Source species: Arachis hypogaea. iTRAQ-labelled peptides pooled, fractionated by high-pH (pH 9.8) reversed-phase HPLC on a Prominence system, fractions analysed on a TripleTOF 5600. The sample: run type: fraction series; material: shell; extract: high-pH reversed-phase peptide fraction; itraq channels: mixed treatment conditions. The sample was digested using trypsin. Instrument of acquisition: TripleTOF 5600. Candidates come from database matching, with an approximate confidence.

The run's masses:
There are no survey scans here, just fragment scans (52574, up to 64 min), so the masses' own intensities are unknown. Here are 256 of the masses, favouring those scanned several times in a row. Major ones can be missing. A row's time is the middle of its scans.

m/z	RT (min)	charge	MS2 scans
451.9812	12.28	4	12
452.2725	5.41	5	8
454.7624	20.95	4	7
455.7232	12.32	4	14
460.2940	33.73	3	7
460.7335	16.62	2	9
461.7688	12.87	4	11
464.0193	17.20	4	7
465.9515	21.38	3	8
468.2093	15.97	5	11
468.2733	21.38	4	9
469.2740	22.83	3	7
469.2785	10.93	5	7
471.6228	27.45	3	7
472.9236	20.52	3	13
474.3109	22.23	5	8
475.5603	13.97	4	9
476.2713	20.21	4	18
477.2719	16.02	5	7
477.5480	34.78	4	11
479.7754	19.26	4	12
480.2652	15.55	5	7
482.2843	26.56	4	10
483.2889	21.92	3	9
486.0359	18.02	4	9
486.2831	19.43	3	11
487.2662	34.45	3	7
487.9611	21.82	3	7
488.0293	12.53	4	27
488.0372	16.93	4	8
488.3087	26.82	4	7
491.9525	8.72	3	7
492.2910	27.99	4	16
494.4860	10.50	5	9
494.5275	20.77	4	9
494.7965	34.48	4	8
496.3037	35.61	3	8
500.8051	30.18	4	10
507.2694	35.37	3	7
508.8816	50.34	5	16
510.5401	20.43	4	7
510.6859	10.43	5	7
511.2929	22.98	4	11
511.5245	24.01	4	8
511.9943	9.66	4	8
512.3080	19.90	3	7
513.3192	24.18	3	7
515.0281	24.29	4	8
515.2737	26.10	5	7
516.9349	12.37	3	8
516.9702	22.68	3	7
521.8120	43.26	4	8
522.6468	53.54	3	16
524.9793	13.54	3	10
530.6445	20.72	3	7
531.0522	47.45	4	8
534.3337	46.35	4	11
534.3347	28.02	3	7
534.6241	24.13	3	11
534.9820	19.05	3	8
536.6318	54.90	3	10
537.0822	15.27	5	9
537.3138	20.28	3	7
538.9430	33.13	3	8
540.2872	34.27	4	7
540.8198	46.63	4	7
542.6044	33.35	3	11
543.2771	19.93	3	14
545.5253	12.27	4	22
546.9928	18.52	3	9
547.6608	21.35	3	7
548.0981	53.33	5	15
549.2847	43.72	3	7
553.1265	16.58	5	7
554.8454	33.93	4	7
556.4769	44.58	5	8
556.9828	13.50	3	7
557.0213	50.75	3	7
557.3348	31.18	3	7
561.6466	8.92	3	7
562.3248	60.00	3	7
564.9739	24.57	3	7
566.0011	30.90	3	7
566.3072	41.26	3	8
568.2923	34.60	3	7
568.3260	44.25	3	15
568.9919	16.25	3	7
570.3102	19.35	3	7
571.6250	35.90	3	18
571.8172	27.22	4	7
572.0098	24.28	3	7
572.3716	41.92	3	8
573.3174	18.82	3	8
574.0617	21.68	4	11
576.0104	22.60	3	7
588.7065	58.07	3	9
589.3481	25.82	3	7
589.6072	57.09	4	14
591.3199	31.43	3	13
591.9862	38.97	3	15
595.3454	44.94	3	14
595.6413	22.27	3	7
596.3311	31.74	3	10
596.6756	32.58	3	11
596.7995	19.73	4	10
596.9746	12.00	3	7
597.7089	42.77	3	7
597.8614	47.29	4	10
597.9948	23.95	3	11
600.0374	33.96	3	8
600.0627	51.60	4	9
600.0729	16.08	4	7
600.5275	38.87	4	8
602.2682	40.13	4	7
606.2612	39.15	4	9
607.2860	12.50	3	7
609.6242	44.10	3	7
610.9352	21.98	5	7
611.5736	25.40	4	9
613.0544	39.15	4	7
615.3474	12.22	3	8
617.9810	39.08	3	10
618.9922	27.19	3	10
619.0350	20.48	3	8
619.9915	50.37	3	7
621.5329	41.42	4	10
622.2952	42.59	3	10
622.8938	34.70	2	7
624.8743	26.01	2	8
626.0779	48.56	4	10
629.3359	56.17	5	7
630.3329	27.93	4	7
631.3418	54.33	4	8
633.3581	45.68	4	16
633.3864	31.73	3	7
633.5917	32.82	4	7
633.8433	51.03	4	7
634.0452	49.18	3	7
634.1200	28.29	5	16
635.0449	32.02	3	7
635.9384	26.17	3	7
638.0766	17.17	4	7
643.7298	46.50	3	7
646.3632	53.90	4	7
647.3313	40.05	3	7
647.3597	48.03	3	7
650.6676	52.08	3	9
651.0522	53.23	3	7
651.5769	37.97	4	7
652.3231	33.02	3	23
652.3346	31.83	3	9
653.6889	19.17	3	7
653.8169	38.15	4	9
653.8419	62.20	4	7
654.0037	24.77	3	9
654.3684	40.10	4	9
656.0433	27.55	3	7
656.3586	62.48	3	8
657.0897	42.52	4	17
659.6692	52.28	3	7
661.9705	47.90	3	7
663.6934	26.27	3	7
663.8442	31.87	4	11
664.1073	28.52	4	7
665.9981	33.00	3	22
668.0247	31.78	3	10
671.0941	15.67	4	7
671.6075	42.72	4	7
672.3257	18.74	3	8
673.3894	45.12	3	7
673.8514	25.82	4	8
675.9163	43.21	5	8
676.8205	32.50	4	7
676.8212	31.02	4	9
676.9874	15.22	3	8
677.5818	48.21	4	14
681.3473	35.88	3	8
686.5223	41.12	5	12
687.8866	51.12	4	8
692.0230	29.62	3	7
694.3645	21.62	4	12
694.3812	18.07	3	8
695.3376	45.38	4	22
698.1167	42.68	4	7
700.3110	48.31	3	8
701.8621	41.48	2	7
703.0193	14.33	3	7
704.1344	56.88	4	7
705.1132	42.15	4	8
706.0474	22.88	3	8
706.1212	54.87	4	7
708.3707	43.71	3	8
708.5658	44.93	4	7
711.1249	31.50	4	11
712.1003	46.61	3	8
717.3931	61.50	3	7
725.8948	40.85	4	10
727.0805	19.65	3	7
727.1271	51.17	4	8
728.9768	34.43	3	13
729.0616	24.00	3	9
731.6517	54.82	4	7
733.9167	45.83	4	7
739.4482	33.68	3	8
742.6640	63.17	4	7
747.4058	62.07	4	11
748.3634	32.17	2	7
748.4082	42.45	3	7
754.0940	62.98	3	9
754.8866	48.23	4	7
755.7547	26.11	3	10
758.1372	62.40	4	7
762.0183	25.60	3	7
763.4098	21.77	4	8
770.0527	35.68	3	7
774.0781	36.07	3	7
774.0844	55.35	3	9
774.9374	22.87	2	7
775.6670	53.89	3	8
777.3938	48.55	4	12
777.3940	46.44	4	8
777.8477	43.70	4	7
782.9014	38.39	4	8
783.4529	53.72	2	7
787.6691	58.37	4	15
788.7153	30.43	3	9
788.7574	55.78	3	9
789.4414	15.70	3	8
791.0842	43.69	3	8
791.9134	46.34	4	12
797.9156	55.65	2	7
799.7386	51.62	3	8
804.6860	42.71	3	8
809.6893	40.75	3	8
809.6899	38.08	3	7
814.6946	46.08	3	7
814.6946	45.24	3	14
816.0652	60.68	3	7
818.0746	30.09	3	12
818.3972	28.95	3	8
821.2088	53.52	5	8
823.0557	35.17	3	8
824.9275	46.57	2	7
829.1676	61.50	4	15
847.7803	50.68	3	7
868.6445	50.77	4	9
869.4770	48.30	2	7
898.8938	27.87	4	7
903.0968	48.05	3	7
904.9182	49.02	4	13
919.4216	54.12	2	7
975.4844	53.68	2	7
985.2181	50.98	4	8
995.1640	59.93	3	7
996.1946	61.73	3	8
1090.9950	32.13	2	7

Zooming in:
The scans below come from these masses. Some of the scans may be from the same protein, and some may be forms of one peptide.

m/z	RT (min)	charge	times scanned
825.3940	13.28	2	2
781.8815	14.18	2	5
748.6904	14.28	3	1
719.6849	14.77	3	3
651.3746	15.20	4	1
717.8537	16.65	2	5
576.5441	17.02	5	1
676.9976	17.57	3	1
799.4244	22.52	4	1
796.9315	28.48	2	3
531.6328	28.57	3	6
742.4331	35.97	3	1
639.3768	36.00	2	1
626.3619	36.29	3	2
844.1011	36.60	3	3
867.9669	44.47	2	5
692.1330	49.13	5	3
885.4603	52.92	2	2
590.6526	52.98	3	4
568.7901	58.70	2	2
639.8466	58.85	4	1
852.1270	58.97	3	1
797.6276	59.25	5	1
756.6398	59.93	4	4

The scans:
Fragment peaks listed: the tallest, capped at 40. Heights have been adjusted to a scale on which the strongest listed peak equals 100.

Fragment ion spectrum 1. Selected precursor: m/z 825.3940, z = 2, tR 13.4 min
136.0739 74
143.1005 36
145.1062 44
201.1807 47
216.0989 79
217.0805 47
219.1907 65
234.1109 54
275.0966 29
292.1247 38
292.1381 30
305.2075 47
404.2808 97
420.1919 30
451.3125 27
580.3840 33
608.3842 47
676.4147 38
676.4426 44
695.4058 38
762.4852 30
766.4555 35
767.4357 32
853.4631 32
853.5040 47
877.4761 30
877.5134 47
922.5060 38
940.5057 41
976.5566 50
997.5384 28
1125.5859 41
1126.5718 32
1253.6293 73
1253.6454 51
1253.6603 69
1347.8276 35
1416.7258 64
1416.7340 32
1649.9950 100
Top hit: [iTRAQ8plex]-VGFSASSGQQYQS 0.99
Protein: Legume lectin domain-containing protein (Ahy_A09g041438, A0A445BCR7)
Peaks accounted for:
- 234.11: y2
- 404.28: b1
- 695.41: b4
- 853.46: b6
- 940.51: b7
- 997.54: b8
- 1125.59: b9
- 1253.65: b10
- 1416.73: b11
- 216.10: y2-H2O
- 217.08: y2-NH3
- 922.51: b7-H2O
- 580.38: a3
- 420.19: internal-QQY
- 136.07: immonium Y

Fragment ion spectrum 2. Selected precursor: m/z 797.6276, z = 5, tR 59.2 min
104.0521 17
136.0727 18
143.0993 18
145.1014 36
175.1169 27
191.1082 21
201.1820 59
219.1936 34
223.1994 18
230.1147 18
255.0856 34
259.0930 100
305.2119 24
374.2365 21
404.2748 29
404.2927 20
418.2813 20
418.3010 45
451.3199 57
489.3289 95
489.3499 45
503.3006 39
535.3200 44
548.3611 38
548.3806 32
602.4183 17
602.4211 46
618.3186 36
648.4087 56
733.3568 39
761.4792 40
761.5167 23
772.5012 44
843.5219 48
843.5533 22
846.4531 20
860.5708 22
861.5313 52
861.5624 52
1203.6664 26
Top hit: [iTRAQ8plex]-LAISTAMASAAVNTFVVEDFAEEFQGK[iTRAQ8plex]PK[iTRAQ8plex] 0.60
Protein: Large ribosomal subunit protein uL4c (Ahy_B09g095372, A0A444XDM9), if the peptide is right
Peaks accounted for:
- 451.32: y1
- 548.38: y2
- 418.30: b1
- 489.33: b2
- 602.42: b3
- 861.53: b6
- 648.41: y6-NH3++
- 772.50: b5-H2O
- 843.52: b6-H2O
- 1203.67: b10-H2O
- 230.11: internal-ASA
- 104.05: immonium M
- 305.21: intact tag

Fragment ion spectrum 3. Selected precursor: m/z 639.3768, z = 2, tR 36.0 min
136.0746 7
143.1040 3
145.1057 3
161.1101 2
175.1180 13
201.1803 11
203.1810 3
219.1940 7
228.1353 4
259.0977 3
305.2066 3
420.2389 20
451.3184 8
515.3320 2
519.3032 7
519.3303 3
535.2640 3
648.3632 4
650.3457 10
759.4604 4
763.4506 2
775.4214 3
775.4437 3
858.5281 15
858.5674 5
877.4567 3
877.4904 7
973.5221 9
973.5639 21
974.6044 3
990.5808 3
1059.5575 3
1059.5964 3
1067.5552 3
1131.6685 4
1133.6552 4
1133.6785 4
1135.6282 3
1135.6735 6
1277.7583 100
Top hit: [iTRAQ8plex]-DVMLNLLR 0.99
Protein: Glucose-1-phosphate adenylyltransferase (Ahy_B07g088868, A0A444YFQ5)
Peaks accounted for:
- 175.12: y1
- 515.33: y4
- 759.46: y6
- 858.53: y7
- 420.24: b1
- 519.30: b2
- 650.35: b3
- 877.49: b5
- 973.52: b6-NH3
- 1277.76: p

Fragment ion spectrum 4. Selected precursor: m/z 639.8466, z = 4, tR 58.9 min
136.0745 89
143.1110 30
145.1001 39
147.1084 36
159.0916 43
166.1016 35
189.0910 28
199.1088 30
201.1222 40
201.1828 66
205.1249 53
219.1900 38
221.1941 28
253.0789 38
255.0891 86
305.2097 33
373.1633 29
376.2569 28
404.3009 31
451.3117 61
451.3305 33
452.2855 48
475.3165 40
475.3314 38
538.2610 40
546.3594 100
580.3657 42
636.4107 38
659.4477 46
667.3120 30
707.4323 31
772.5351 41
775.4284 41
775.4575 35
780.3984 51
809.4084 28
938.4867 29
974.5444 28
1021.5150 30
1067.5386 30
Top hit: [iTRAQ8plex]-VAAILPESALYTQLLEFESR at M+2 0.75 or [iTRAQ8plex]-VAAILPESALYTQ[Deamidated]LLEFESR at M+1 0.10
Protein: DM2 domain-containing protein (Ahy_A10g047191, A0A444X9N7)
Peaks accounted for, taking the likeliest candidate:
- 538.26: y4
- 667.31: y5
- 780.40: y6
- 1021.52: y8
- 475.32: b2
- 546.36: b3
- 659.45: b4
- 772.54: b5
- 1067.54: y19-NH3++
- 136.07: immonium Y

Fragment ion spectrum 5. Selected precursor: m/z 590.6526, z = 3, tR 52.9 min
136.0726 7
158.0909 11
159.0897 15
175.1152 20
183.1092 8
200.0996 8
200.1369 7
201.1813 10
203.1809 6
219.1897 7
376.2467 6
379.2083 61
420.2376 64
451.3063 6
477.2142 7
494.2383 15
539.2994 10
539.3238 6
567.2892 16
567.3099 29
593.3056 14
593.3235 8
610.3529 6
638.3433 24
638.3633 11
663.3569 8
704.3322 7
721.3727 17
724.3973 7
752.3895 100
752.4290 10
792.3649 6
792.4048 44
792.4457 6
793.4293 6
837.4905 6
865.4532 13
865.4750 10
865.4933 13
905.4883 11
Top hit: [iTRAQ8plex]-DFANLLAQVDGFR 0.99
Protein: PROP1-like PPR domain-containing protein (Ahy_A06g026902, A0A445CM17)
Peaks accounted for:
- 379.21: y3
- 494.24: y4
- 593.31: y5
- 721.37: y6
- 792.40: y7
- 905.49: y8
- 420.24: b1
- 567.31: b2
- 638.34: b3
- 752.39: b4
- 865.48: b5
- 158.09: y1-NH3
- 477.21: y4-NH3
- 704.33: y6-NH3
- 593.32: y11-H2O++
- 610.35: a3
- 724.40: a4

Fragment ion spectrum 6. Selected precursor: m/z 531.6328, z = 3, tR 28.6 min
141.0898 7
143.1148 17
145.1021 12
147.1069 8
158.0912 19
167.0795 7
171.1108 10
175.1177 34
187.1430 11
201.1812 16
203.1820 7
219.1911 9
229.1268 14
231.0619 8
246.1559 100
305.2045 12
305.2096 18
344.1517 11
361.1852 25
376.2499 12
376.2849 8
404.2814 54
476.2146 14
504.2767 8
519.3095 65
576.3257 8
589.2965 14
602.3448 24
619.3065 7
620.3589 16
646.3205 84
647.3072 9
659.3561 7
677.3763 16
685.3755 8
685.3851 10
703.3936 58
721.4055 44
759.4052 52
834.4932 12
Top hit: [iTRAQ8plex]-VDTTILGLDDAR 0.99
Protein: Glucose-1-phosphate adenylyltransferase (Ahy_B07g088868, A0A444YFQ5)
Peaks accounted for:
- 175.12: y1
- 246.16: y2
- 361.19: y3
- 476.21: y4
- 589.30: y5
- 646.32: y6
- 759.41: y7
- 404.28: b1
- 519.31: b2
- 620.36: b3
- 721.41: b4
- 834.49: b5
- 158.09: y1-NH3
- 229.13: y2-NH3
- 344.15: y3-NH3
- 602.34: b3-H2O
- 703.39: b4-H2O
- 376.28: a1
- 231.06: internal-DD

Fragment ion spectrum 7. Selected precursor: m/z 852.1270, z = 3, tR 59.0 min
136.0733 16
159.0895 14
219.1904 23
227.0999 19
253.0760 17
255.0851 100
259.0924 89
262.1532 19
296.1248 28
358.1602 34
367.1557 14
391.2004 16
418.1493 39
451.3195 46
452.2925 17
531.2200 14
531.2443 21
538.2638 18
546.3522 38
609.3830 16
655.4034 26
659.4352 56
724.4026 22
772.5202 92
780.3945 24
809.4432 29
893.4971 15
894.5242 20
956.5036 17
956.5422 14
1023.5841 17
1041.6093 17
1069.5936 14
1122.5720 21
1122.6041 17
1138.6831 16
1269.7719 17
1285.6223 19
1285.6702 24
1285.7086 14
Top hit: [iTRAQ8plex]-VAAILPESALYTQLLEFESR 0.90
Protein: DM2 domain-containing protein (Ahy_A10g047191, A0A444X9N7)
Peaks accounted for:
- 262.15: y2
- 391.20: y3
- 538.26: y4
- 780.39: y6
- 1122.57: y9
- 1285.62: y10
- 546.35: b3
- 659.44: b4
- 772.52: b5
- 1269.77: b10
- 1138.68: b9-H2O
- 136.07: immonium Y

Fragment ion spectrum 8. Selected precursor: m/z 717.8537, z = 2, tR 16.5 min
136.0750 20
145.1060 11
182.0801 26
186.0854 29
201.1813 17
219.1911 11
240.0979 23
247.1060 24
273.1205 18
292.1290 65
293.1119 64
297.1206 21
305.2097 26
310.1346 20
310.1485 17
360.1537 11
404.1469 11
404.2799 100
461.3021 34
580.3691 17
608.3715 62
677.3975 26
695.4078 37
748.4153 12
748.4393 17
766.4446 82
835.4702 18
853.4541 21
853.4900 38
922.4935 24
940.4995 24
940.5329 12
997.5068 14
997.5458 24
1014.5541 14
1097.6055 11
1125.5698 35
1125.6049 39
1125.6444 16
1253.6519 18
Relative to scan 1, the neutral mass is about 215.08 Da lighter. Shared peaks include scan 1's b1, b4, b7, b9 and b10.
Top hit: [iTRAQ8plex]-VGFSASSGQQY 0.99
Protein: Legume lectin domain-containing protein (Ahy_A09g041438, A0A445BCR7)
Peaks accounted for:
- 182.08: y1
- 310.13: y2
- 404.28: b1
- 461.30: b2
- 608.37: b3
- 695.41: b4
- 766.44: b5
- 940.50: b7
- 997.51: b8
- 1125.57: b9
- 1253.65: b10
- 292.13: y2-H2O
- 293.11: y2-NH3
- 677.40: b4-H2O
- 748.44: b5-H2O
- 835.47: b6-H2O
- 922.49: b7-H2O
- 580.37: a3
- 186.09: internal-GQ
- 273.12: internal-SGQ
- 136.08: immonium Y
- 305.21: intact tag

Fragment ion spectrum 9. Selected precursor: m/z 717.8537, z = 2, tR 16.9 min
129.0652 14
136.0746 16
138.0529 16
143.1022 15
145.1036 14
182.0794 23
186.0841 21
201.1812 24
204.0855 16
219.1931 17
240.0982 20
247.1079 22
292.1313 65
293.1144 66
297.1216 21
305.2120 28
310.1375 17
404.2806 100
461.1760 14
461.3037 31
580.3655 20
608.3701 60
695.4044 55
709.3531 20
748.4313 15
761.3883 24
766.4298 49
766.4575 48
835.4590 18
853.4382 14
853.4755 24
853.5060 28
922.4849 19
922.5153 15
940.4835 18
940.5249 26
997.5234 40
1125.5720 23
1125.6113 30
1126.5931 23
The same precursor as scan 8 and at about the same time. The peaks in common include scan 8's b2, b3, b4, b5, b8, b9, y1 and y2.
Top hit: [iTRAQ8plex]-VGFSASSGQQY 0.99
Protein: Legume lectin domain-containing protein (Ahy_A09g041438, A0A445BCR7)
Peaks accounted for:
- 182.08: y1
- 310.14: y2
- 404.28: b1
- 461.30: b2
- 608.37: b3
- 695.40: b4
- 766.43: b5
- 853.48: b6
- 997.52: b8
- 1125.57: b9
- 292.13: y2-H2O
- 293.11: y2-NH3
- 748.43: b5-H2O
- 835.46: b6-H2O
- 922.48: b7-H2O
- 580.37: a3
- 709.35: p-NH3++
- 136.07: immonium Y
- 305.21: intact tag

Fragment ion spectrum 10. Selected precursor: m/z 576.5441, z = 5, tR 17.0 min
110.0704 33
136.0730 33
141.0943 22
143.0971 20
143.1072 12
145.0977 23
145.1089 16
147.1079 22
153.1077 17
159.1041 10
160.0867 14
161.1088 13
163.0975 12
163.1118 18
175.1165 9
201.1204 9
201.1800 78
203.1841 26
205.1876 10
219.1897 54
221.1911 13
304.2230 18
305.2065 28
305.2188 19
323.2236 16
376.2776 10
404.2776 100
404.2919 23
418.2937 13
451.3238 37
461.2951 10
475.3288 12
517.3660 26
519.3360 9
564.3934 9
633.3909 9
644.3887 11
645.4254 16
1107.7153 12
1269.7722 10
Top hit: [iTRAQ8plex]-VIQFSEK[iTRAQ8plex]PK[iTRAQ8plex]DDDLK[iTRAQ8plex] 0.90
Protein: a variant or close relative of Glucose-1-phosphate adenylyltransferase (Ahy_A07g036278, A0A445CFS5)
Peaks accounted for:
- 451.32: y1
- 564.39: y2
- 404.28: b1
- 517.37: b2
- 645.43: b3

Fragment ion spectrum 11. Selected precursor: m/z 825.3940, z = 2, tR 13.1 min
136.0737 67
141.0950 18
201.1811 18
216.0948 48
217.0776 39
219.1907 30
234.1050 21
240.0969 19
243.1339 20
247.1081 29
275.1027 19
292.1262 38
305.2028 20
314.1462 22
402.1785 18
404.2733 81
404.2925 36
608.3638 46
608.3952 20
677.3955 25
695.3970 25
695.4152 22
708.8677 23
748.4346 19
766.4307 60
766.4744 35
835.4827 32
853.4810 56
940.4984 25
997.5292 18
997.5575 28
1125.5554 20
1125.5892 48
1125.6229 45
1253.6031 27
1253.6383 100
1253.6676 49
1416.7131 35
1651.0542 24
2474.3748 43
Same precursor as scan 1 and at about the same time. Shared peaks include that scan's b4, b6, b7, b8, b9, b10, b11 and y2.
Top hit: [iTRAQ8plex]-VGFSASSGQQYQS 0.99
Protein: Legume lectin domain-containing protein (Ahy_A09g041438, A0A445BCR7)
Peaks accounted for:
- 234.11: y2
- 404.27: b1
- 608.36: b3
- 695.40: b4
- 766.43: b5
- 853.48: b6
- 940.50: b7
- 997.53: b8
- 1125.59: b9
- 1253.64: b10
- 1416.71: b11
- 216.09: y2-H2O
- 217.08: y2-NH3
- 677.40: b4-H2O
- 748.43: b5-H2O
- 292.13: internal-QY
- 314.15: internal-GQQ
- 136.07: immonium Y

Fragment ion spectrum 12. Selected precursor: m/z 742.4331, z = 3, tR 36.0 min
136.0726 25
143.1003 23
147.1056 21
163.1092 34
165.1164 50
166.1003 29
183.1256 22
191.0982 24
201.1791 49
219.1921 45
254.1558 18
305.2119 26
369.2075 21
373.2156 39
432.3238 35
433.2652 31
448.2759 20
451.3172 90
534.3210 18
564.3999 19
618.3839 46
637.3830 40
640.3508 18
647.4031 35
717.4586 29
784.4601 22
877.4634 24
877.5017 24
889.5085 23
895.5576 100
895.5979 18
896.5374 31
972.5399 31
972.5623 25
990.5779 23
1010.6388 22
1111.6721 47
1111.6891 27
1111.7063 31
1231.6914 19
Top hit: [iTRAQ8plex]-QTLNQTLQVPSFLK[iTRAQ8plex] 0.99
Protein: Glucose-1-phosphate adenylyltransferase (Ahy_A07g036278, A0A445CFS5)
Peaks accounted for:
- 451.32: y1
- 564.40: y2
- 895.56: y5
- 448.28: y5++
- 618.38: y8++
- 433.27: b1
- 534.32: b2
- 647.40: b3
- 889.51: b5
- 1231.69: b8
- 972.54: b6-H2O
- 305.21: intact tag

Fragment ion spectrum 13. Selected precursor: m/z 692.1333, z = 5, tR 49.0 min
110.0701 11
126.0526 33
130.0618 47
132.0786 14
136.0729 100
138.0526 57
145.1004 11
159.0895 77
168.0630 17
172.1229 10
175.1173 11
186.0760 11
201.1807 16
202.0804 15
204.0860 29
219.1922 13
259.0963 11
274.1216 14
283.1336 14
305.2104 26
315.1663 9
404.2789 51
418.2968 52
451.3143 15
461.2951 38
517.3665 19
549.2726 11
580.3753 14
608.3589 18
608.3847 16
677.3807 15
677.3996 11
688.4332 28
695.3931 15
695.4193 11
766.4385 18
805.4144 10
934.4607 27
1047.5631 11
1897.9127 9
Relative to scan 11, this peptide measures about 1806.86 Da heavier. The peaks in common include that scan's b1, b3, b4 and b5.
Top hit: [iTRAQ8plex]-VGFSASSGQQYQSHELQSWSFTSNLLYT 0.90
Protein: Legume lectin domain-containing protein (Ahy_A09g041438, A0A445BCR7)
Peaks accounted for:
- 283.13: y2
- 404.28: b1
- 461.30: b2
- 608.36: b3
- 695.39: b4
- 766.44: b5
- 1897.91: b15
- 677.40: b4-H2O
- 580.38: a3
- 202.08: internal-SN
- 315.17: internal-SNL
- 110.07: immonium H
- 136.07: immonium Y
- 159.09: immonium W
- 305.21: intact tag

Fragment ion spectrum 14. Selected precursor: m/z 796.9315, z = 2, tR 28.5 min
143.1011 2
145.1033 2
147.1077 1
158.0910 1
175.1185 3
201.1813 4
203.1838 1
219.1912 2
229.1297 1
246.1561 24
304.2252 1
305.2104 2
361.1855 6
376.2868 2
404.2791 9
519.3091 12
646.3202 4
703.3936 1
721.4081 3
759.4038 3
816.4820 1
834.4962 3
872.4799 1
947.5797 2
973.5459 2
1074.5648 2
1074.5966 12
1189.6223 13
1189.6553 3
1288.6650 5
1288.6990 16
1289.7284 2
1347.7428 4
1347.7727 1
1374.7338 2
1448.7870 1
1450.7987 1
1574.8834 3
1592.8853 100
The same neutral mass as scan 6, in a different charge state and at about the same time. Recurring here: scan 6's b2, b4, b5, y1, y2, y3, y6 and y7.
Top hit: [iTRAQ8plex]-VDTTILGLDDAR 0.99
Protein: Glucose-1-phosphate adenylyltransferase (Ahy_B07g088868, A0A444YFQ5)
Peaks accounted for:
- 175.12: y1
- 246.16: y2
- 361.19: y3
- 646.32: y6
- 759.40: y7
- 872.48: y8
- 973.55: y9
- 1074.56: y10
- 1189.62: y11
- 404.28: b1
- 519.31: b2
- 721.41: b4
- 834.50: b5
- 947.58: b6
- 1347.74: b10
- 158.09: y1-NH3
- 229.13: y2-NH3
- 703.39: b4-H2O
- 816.48: b5-H2O
- 376.29: a1
- 1592.89: p

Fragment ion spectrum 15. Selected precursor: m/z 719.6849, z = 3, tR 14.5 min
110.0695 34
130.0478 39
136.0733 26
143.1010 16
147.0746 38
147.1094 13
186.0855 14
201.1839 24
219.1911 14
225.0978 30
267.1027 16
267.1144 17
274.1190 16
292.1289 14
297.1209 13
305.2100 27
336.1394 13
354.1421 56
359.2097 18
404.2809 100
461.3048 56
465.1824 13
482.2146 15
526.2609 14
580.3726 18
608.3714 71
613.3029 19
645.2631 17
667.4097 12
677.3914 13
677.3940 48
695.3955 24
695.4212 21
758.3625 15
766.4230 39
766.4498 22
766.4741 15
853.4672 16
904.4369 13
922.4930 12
Compared with scan 1, the neutral mass is about 507.26 Da heavier. The peaks in common include scan 1's b1, b4 and b6.
Top hit: [iTRAQ8plex]-VGFSASSGQQYQSHELQ 0.99
Protein: Legume lectin domain-containing protein (Ahy_A09g041438, A0A445BCR7)
Peaks accounted for:
- 147.07: y1
- 526.26: y4
- 613.30: y5
- 404.28: b1
- 461.30: b2
- 608.37: b3
- 695.40: b4
- 766.45: b5
- 853.47: b6
- 130.05: y1-NH3
- 677.39: b4-H2O
- 922.49: b7-H2O
- 580.37: a3
- 667.41: a4
- 186.09: internal-GQ
- 225.10: internal-SH
- 292.13: internal-QY
- 354.14: internal-SHE
- 110.07: immonium H
- 136.07: immonium Y
- 305.21: intact tag

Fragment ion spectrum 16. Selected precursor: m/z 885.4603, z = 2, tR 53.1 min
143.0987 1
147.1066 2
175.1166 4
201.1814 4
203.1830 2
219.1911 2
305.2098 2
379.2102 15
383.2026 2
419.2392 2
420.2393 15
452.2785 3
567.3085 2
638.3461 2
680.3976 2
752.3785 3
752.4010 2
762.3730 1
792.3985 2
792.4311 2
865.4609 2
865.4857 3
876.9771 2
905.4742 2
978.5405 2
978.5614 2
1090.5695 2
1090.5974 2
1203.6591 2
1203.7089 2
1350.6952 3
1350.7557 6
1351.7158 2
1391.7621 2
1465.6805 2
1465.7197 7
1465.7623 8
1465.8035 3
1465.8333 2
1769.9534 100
Same neutral mass as scan 5, in a different charge state and at about the same time. Shared peaks include scan 5's b1, b2, b3, b4, b5, y3, y7 and y8.
Top hit: [iTRAQ8plex]-DFANLLAQVDGFR 0.99
Protein: PROP1-like PPR domain-containing protein (Ahy_A06g026902, A0A445CM17)
Peaks accounted for:
- 175.12: y1
- 379.21: y3
- 792.40: y7
- 905.47: y8
- 1203.66: y11
- 1350.70: y12
- 420.24: b1
- 567.31: b2
- 638.35: b3
- 752.38: b4
- 865.46: b5
- 978.56: b6
- 1391.76: b10
- 876.98: p-NH3++
- 1769.95: p
- 305.21: intact tag

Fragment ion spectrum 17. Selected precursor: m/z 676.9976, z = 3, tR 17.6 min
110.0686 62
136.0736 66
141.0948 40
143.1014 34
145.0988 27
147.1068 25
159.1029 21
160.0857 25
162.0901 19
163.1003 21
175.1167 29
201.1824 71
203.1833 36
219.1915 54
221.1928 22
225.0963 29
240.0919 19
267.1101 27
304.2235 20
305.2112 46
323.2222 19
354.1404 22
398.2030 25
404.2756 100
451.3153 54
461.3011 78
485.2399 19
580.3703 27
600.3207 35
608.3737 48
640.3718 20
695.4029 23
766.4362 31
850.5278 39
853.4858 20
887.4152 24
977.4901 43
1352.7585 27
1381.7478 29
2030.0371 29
Against scan 15, the neutral mass is about 128.06 Da lighter. The peaks in common include that scan's b1, b2, b3, b4, b5 and b6. Shifted by that mass: scan 15's y4 to 398.20 (y3 here), y5 to 485.24 (y4 here).
Top hit: [iTRAQ8plex]-VGFSASSGQQYQSHEL 0.99
Protein: Legume lectin domain-containing protein (Ahy_A09g041438, A0A445BCR7)
Peaks accounted for:
- 398.20: y3
- 485.24: y4
- 404.28: b1
- 461.30: b2
- 608.37: b3
- 695.40: b4
- 766.44: b5
- 853.49: b6
- 580.37: a3
- 354.14: internal-SHE
- 110.07: immonium H
- 136.07: immonium Y
- 305.21: intact tag

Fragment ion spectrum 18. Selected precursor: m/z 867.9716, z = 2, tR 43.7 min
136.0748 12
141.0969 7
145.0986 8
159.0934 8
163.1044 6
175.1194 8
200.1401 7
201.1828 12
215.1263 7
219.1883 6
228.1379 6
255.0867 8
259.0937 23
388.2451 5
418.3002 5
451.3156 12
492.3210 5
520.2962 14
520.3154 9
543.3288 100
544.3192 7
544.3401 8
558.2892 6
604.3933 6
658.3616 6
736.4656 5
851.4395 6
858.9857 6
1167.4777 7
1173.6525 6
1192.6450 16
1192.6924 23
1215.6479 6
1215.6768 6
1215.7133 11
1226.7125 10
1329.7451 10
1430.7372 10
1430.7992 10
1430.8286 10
Top hit: [iTRAQ8plex]-TNPFSLLDPTIGR 0.90
Protein: UBX domain-containing protein (Ahy_B05g079185, A0A444Z952)
Peaks accounted for:
- 175.12: y1
- 543.33: y5
- 658.36: y6
- 1215.68: y11
- 520.30: b2
- 851.44: b5
- 1192.65: b8
- 858.99: p-H2O++

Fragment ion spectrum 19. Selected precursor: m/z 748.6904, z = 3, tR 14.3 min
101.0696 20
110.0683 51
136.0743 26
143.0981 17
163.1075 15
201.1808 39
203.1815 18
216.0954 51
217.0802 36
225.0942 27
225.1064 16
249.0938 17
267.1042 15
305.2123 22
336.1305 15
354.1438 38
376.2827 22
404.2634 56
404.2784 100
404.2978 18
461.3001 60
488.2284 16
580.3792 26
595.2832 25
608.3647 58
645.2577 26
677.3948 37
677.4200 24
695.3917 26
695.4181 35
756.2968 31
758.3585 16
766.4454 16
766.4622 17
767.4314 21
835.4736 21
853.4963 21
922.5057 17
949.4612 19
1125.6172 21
Compared with scan 15, the neutral mass is about 87.02 Da heavier. The peaks in common include that scan's b1, b2, b3, b4 and b5.
Top hit: [iTRAQ8plex]-VGFSASSGQQYQSHELQS 0.80
Protein: Legume lectin domain-containing protein (Ahy_A09g041438, A0A445BCR7), if the peptide is right
Peaks accounted for:
- 404.28: b1
- 461.30: b2
- 608.36: b3
- 695.39: b4
- 766.45: b5
- 949.46: b15++
- 216.10: y2-H2O
- 217.08: y2-NH3
- 595.28: y5-H2O
- 677.39: b4-H2O
- 835.47: b6-H2O
- 922.51: b7-H2O
- 376.28: a1
- 580.38: a3
- 101.07: immonium Q
- 110.07: immonium H
- 136.07: immonium Y
- 305.21: intact tag

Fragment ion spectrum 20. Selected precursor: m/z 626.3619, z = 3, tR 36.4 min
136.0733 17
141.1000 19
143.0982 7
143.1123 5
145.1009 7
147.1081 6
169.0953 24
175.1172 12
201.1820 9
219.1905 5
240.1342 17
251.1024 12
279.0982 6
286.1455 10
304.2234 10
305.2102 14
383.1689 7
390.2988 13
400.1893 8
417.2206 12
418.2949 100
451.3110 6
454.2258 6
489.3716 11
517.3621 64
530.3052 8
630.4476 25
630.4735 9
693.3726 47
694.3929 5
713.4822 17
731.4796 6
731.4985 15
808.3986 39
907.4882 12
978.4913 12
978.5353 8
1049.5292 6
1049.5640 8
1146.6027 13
Top hit: [iTRAQ8plex]-LVLTPAAVDYLNQR 0.99
Protein: Large ribosomal subunit protein uL4c (Ahy_B09g095372, A0A444XDM9)
Peaks accounted for:
- 175.12: y1
- 417.22: y3
- 530.31: y4
- 693.37: y5
- 808.40: y6
- 978.49: y8
- 1049.53: y9
- 1146.60: y10
- 418.29: b1
- 517.36: b2
- 630.45: b3
- 731.50: b4
- 286.15: y2-NH3
- 400.19: y3-NH3
- 713.48: b4-H2O
- 390.30: a1
- 489.37: a2
- 169.10: internal-PA
- 240.13: internal-PAA
- 251.10: internal-DY-CO
- 279.10: internal-DY
- 454.23: internal-PAAVD
- 136.07: immonium Y
- 305.21: intact tag

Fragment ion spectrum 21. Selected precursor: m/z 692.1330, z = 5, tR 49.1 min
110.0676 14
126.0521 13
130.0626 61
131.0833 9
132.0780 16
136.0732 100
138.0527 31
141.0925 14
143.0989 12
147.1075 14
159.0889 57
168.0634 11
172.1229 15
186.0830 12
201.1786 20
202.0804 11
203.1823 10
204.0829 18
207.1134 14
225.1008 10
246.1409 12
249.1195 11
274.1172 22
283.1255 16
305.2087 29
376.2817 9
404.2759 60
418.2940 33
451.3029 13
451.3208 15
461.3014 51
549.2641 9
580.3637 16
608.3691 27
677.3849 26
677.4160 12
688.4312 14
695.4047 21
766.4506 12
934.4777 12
The same precursor as scan 13 and at about the same time. The peaks in common include that scan's b1, b2, b3, b4, b5 and y2.
Top hit: [iTRAQ8plex]-VGFSASSGQQYQSHELQSWSFTSNLLYT 0.60
Protein: Legume lectin domain-containing protein (Ahy_A09g041438, A0A445BCR7), if the peptide is right
Peaks accounted for:
- 283.13: y2
- 404.28: b1
- 461.30: b2
- 608.37: b3
- 695.40: b4
- 766.45: b5
- 677.38: b4-H2O
- 376.28: a1
- 202.08: internal-SN
- 274.12: internal-SW
- 136.07: immonium Y
- 159.09: immonium W

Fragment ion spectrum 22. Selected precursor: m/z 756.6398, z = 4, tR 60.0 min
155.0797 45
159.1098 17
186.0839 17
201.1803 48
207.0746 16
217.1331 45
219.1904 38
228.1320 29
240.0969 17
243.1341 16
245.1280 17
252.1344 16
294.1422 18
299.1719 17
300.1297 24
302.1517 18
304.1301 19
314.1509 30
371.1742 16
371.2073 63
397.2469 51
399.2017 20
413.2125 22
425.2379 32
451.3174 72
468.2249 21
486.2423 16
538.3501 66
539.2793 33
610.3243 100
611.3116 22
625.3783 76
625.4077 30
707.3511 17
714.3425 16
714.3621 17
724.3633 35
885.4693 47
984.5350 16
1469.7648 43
Top hit: unassigned

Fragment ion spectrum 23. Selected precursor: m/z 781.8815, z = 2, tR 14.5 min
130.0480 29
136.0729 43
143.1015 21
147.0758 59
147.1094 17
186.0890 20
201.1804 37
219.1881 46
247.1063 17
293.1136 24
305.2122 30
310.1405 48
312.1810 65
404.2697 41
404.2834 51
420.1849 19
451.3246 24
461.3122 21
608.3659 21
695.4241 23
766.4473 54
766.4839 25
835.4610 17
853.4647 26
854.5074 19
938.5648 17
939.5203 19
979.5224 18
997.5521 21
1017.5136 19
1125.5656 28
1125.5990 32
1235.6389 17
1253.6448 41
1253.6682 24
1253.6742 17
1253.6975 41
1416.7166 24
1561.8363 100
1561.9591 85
Relative to scan 1, this peptide measures about 87.03 Da lighter. Recurring here: that scan's b1, b6, b9, b10 and b11. Moved by the same mass: that scan's b4 to 608.37 (b3 here).
Top hit: [iTRAQ8plex]-VGFSASSGQQYQ 0.99
Protein: Legume lectin domain-containing protein (Ahy_A09g041438, A0A445BCR7)
Peaks accounted for:
- 147.08: y1
- 310.14: y2
- 404.28: b1
- 608.37: b3
- 766.45: b5
- 853.46: b6
- 1125.60: b9
- 1253.64: b10
- 1416.72: b11
- 130.05: y1-NH3
- 293.11: y2-NH3
- 835.46: b6-H2O
- 979.52: b8-H2O
- 1235.64: b10-H2O
- 136.07: immonium Y
- 305.21: intact tag

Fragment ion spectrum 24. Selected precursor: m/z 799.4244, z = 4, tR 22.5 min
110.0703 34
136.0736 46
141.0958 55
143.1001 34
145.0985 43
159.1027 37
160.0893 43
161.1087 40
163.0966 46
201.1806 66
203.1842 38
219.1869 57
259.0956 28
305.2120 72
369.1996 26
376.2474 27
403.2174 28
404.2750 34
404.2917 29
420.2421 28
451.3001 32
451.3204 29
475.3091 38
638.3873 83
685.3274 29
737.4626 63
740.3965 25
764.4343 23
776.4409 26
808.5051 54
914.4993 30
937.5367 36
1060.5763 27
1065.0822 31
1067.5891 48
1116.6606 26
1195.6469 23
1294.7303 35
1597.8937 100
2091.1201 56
Top hit: unknown

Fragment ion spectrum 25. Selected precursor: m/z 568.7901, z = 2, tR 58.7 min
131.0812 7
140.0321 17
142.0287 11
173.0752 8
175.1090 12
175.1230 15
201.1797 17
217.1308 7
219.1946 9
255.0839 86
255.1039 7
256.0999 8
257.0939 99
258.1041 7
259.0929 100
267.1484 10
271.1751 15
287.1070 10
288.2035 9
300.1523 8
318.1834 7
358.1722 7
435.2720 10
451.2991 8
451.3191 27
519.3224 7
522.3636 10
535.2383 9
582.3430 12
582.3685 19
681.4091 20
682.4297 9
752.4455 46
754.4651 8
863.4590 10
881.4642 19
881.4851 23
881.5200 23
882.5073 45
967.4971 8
Top hit: no peptide assigned

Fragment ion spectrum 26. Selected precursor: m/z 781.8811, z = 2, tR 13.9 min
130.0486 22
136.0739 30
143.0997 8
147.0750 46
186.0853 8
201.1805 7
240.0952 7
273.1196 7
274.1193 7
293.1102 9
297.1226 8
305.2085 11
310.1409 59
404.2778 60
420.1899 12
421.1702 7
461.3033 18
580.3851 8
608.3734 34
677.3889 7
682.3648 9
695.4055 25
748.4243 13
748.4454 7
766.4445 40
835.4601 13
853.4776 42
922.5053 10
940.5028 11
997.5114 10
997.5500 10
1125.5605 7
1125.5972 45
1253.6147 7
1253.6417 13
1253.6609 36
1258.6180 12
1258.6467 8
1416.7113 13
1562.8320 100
The same precursor as scan 23. Recurring here: scan 23's b3, b5, b6, b9, b10, b11, y1 and y2.
Top hit: [iTRAQ8plex]-VGFSASSGQQYQ 0.99
Protein: Legume lectin domain-containing protein (Ahy_A09g041438, A0A445BCR7)
Peaks accounted for:
- 147.08: y1
- 310.14: y2
- 404.28: b1
- 461.30: b2
- 608.37: b3
- 695.41: b4
- 766.44: b5
- 853.48: b6
- 940.50: b7
- 997.51: b8
- 1125.60: b9
- 1253.64: b10
- 1416.71: b11
- 130.05: y1-NH3
- 293.11: y2-NH3
- 420.19: y3-H2O
- 421.17: y3-NH3
- 677.39: b4-H2O
- 748.42: b5-H2O
- 835.46: b6-H2O
- 922.51: b7-H2O
- 580.39: a3
- 273.12: internal-SGQ
- 136.07: immonium Y

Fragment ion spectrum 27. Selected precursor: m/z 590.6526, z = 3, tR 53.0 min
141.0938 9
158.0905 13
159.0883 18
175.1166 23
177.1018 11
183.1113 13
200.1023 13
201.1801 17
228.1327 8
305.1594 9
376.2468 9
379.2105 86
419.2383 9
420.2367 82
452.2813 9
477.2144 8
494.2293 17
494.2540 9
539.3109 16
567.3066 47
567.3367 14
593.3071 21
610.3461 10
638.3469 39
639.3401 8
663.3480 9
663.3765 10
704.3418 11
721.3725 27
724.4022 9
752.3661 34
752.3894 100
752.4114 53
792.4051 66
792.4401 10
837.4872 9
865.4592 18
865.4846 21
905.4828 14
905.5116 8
Same precursor as scan 5 and at about the same time. Shared peaks include scan 5's b4, b5, y3, y4, y5, y6, y7 and y8.
Top hit: [iTRAQ8plex]-DFANLLAQVDGFR 0.99
Protein: PROP1-like PPR domain-containing protein (Ahy_A06g026902, A0A445CM17)
Peaks accounted for:
- 175.12: y1
- 379.21: y3
- 494.23: y4
- 593.31: y5
- 721.37: y6
- 792.41: y7
- 905.48: y8
- 420.24: b1
- 567.31: b2
- 638.35: b3
- 752.39: b4
- 865.48: b5
- 158.09: y1-NH3
- 305.16: y2-NH3
- 477.21: y4-NH3
- 704.34: y6-NH3
- 539.31: a2
- 610.35: a3
- 200.10: internal-AQ
- 228.13: internal-NL

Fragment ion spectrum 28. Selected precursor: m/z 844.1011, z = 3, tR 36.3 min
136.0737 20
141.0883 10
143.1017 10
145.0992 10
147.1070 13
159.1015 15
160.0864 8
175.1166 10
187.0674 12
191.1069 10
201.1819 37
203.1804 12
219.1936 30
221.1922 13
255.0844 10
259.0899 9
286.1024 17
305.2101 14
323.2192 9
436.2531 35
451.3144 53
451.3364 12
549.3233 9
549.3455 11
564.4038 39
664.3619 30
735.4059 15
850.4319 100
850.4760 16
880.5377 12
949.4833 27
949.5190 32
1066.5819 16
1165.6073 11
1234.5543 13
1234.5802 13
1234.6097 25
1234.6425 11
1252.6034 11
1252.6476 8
Top hit: [iTRAQ8plex]-MLDADVTDSVIGEGC[Carbamidomethyl]VIK[iTRAQ8plex] 0.99
Protein: Glucose-1-phosphate adenylyltransferase (Ahy_B07g088868, A0A444YFQ5)
Peaks accounted for:
- 451.31: y1
- 564.40: y2
- 880.54: y5
- 1066.58: y7
- 436.25: b1
- 549.35: b2
- 664.36: b3
- 735.41: b4
- 850.43: b5
- 949.48: b6
- 1252.60: b9
- 1234.58: b9-H2O
- 305.21: intact tag

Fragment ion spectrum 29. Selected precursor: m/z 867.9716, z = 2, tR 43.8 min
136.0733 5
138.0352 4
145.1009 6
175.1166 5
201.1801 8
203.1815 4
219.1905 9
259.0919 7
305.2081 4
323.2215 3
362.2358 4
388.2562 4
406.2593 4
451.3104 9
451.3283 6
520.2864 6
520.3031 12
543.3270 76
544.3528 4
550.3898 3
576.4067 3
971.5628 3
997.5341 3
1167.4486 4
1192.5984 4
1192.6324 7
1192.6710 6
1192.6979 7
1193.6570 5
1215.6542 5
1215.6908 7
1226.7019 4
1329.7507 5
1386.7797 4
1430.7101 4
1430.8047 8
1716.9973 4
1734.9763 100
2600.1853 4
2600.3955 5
The same precursor as scan 18 and at about the same time. Recurring here: that scan's b2, b8, y1, y5 and y11.
Top hit: [iTRAQ8plex]-TNPFSLLDPTIGR 0.90
Protein: UBX domain-containing protein (Ahy_B05g079185, A0A444Z952)
Peaks accounted for:
- 175.12: y1
- 543.33: y5
- 971.56: y9
- 1215.69: y11
- 406.26: b1
- 520.30: b2
- 1192.63: b8
- 1734.98: p

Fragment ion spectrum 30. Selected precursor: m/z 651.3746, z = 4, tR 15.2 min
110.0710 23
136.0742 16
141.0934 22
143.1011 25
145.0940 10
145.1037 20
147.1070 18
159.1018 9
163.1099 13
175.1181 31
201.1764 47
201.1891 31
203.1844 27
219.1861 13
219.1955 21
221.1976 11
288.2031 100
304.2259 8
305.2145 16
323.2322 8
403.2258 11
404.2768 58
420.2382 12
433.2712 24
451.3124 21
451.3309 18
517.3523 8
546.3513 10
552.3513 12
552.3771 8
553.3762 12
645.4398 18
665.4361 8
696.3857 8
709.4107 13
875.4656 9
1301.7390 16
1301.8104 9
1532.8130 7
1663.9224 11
Top hit: [iTRAQ8plex]-VIQFSEK[iTRAQ8plex]PK[iTRAQ8plex]DDDLR 0.90
Protein: Glucose-1-phosphate adenylyltransferase (Ahy_A07g036278, A0A445CFS5)
Peaks accounted for:
- 175.12: y1
- 288.20: y2
- 403.23: y3
- 404.28: b1
- 305.21: intact tag

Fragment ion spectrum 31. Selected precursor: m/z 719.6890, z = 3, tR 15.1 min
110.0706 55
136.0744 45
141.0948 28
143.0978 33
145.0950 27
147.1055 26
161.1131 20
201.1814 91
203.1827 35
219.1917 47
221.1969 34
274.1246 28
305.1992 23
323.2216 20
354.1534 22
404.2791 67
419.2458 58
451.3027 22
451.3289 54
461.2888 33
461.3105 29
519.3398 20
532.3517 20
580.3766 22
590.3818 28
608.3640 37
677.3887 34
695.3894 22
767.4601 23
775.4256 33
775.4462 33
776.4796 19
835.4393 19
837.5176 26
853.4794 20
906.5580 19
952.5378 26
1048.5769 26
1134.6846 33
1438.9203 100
Top hit: [iTRAQ8plex]-VGFSASSGQQYQSHELQ 0.25
Protein: Legume lectin domain-containing protein (Ahy_A09g041438, A0A445BCR7), if the peptide is right
Peaks accounted for:
- 404.28: b1
- 461.31: b2
- 608.36: b3
- 695.39: b4
- 853.48: b6
- 677.39: b4-H2O
- 580.38: a3
- 110.07: immonium H
- 136.07: immonium Y

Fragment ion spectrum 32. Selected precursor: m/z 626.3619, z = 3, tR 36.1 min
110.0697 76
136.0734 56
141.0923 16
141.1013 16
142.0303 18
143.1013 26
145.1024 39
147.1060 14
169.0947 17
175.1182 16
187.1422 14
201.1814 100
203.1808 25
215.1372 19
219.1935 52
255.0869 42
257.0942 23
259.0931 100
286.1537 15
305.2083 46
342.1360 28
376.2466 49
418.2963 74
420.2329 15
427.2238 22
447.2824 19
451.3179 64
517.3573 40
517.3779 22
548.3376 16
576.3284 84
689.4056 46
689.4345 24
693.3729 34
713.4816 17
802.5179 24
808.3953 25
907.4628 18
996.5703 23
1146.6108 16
The same precursor as scan 20 and at about the same time. Recurring here: that scan's b1, b2, y1, y5, y6 and y10.
Top hit: [iTRAQ8plex]-LVLTPAAVDYLNQR 0.99
Protein: Large ribosomal subunit protein uL4c (Ahy_B09g095372, A0A444XDM9)
Peaks accounted for:
- 175.12: y1
- 693.37: y5
- 808.40: y6
- 907.46: y7
- 1146.61: y10
- 418.30: b1
- 517.36: b2
- 286.15: y2-NH3
- 713.48: b4-H2O
- 136.07: immonium Y

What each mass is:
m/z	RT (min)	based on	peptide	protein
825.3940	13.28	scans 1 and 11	[iTRAQ8plex]-VGFSASSGQQYQS	Legume lectin domain-containing protein (A0A445BCR7)
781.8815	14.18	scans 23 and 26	[iTRAQ8plex]-VGFSASSGQQYQ	Legume lectin domain-containing protein (A0A445BCR7)
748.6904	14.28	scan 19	[iTRAQ8plex]-VGFSASSGQQYQSHELQS (uncertain)	Legume lectin domain-containing protein (A0A445BCR7), if the peptide is right
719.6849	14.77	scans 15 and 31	[iTRAQ8plex]-VGFSASSGQQYQSHELQ	Legume lectin domain-containing protein (A0A445BCR7)
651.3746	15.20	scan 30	[iTRAQ8plex]-VIQFSEK[iTRAQ8plex]PK[iTRAQ8plex]DDDLR	Glucose-1-phosphate adenylyltransferase (A0A445CFS5)
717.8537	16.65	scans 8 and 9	[iTRAQ8plex]-VGFSASSGQQY	Legume lectin domain-containing protein (A0A445BCR7)
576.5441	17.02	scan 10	[iTRAQ8plex]-VIQFSEK[iTRAQ8plex]PK[iTRAQ8plex]DDDLK[iTRAQ8plex]	a variant or close relative of Glucose-1-phosphate adenylyltransferase (A0A445CFS5)
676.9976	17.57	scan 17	[iTRAQ8plex]-VGFSASSGQQYQSHEL	Legume lectin domain-containing protein (A0A445BCR7)
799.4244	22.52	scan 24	unknown	-
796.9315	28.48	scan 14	[iTRAQ8plex]-VDTTILGLDDAR	Glucose-1-phosphate adenylyltransferase (A0A444YFQ5)
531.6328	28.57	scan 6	[iTRAQ8plex]-VDTTILGLDDAR	Glucose-1-phosphate adenylyltransferase (A0A444YFQ5)
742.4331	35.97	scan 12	[iTRAQ8plex]-QTLNQTLQVPSFLK[iTRAQ8plex]	Glucose-1-phosphate adenylyltransferase (A0A445CFS5)
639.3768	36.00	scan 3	[iTRAQ8plex]-DVMLNLLR	Glucose-1-phosphate adenylyltransferase (A0A444YFQ5)
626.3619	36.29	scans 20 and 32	[iTRAQ8plex]-LVLTPAAVDYLNQR	Large ribosomal subunit protein uL4c (A0A444XDM9)
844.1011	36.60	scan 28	[iTRAQ8plex]-MLDADVTDSVIGEGC[Carbamidomethyl]VIK[iTRAQ8plex]	Glucose-1-phosphate adenylyltransferase (A0A444YFQ5)
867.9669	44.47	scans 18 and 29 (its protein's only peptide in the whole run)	[iTRAQ8plex]-TNPFSLLDPTIGR	UBX domain-containing protein (A0A444Z952) (rests on one peptide)
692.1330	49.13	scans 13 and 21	[iTRAQ8plex]-VGFSASSGQQYQSHELQSWSFTSNLLYT	Legume lectin domain-containing protein (A0A445BCR7)
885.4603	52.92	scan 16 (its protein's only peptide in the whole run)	[iTRAQ8plex]-DFANLLAQVDGFR	PROP1-like PPR domain-containing protein (A0A445CM17) (rests on one peptide)
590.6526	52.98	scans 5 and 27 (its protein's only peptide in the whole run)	[iTRAQ8plex]-DFANLLAQVDGFR	PROP1-like PPR domain-containing protein (A0A445CM17) (rests on one peptide)
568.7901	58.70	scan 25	unknown	-
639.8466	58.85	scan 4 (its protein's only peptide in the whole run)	[iTRAQ8plex]-VAAILPESALYTQLLEFESR at M+2 (uncertain)	DM2 domain-containing protein (A0A444X9N7) (rests on one peptide)
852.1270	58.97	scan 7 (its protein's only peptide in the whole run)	[iTRAQ8plex]-VAAILPESALYTQLLEFESR	DM2 domain-containing protein (A0A444X9N7) (rests on one peptide)
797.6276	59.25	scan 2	[iTRAQ8plex]-LAISTAMASAAVNTFVVEDFAEEFQGK[iTRAQ8plex]PK[iTRAQ8plex] (uncertain)	Large ribosomal subunit protein uL4c (A0A444XDM9), if the peptide is right
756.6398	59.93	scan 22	unknown	-

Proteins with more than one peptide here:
- Scans 1, 8, 9, 11, 13, 15, 17, 23 and 26: 6 peptides of Legume lectin domain-containing protein (Ahy_A09g041438, A0A445BCR7). These scans cover residues 242-269 of its 281 residues. Scans 19, 21 and 31 may belong here too.
- Scans 3, 6, 14 and 28: 3 peptides of Glucose-1-phosphate adenylyltransferase (Ahy_B07g088868, A0A444YFQ5). These scans cover residues 279-290, 308-315 and 393-410 of its 521 residues.
- Scans 10, 12 and 30: 3 peptides of Glucose-1-phosphate adenylyltransferase (Ahy_A07g036278, A0A445CFS5) or of its close relatives.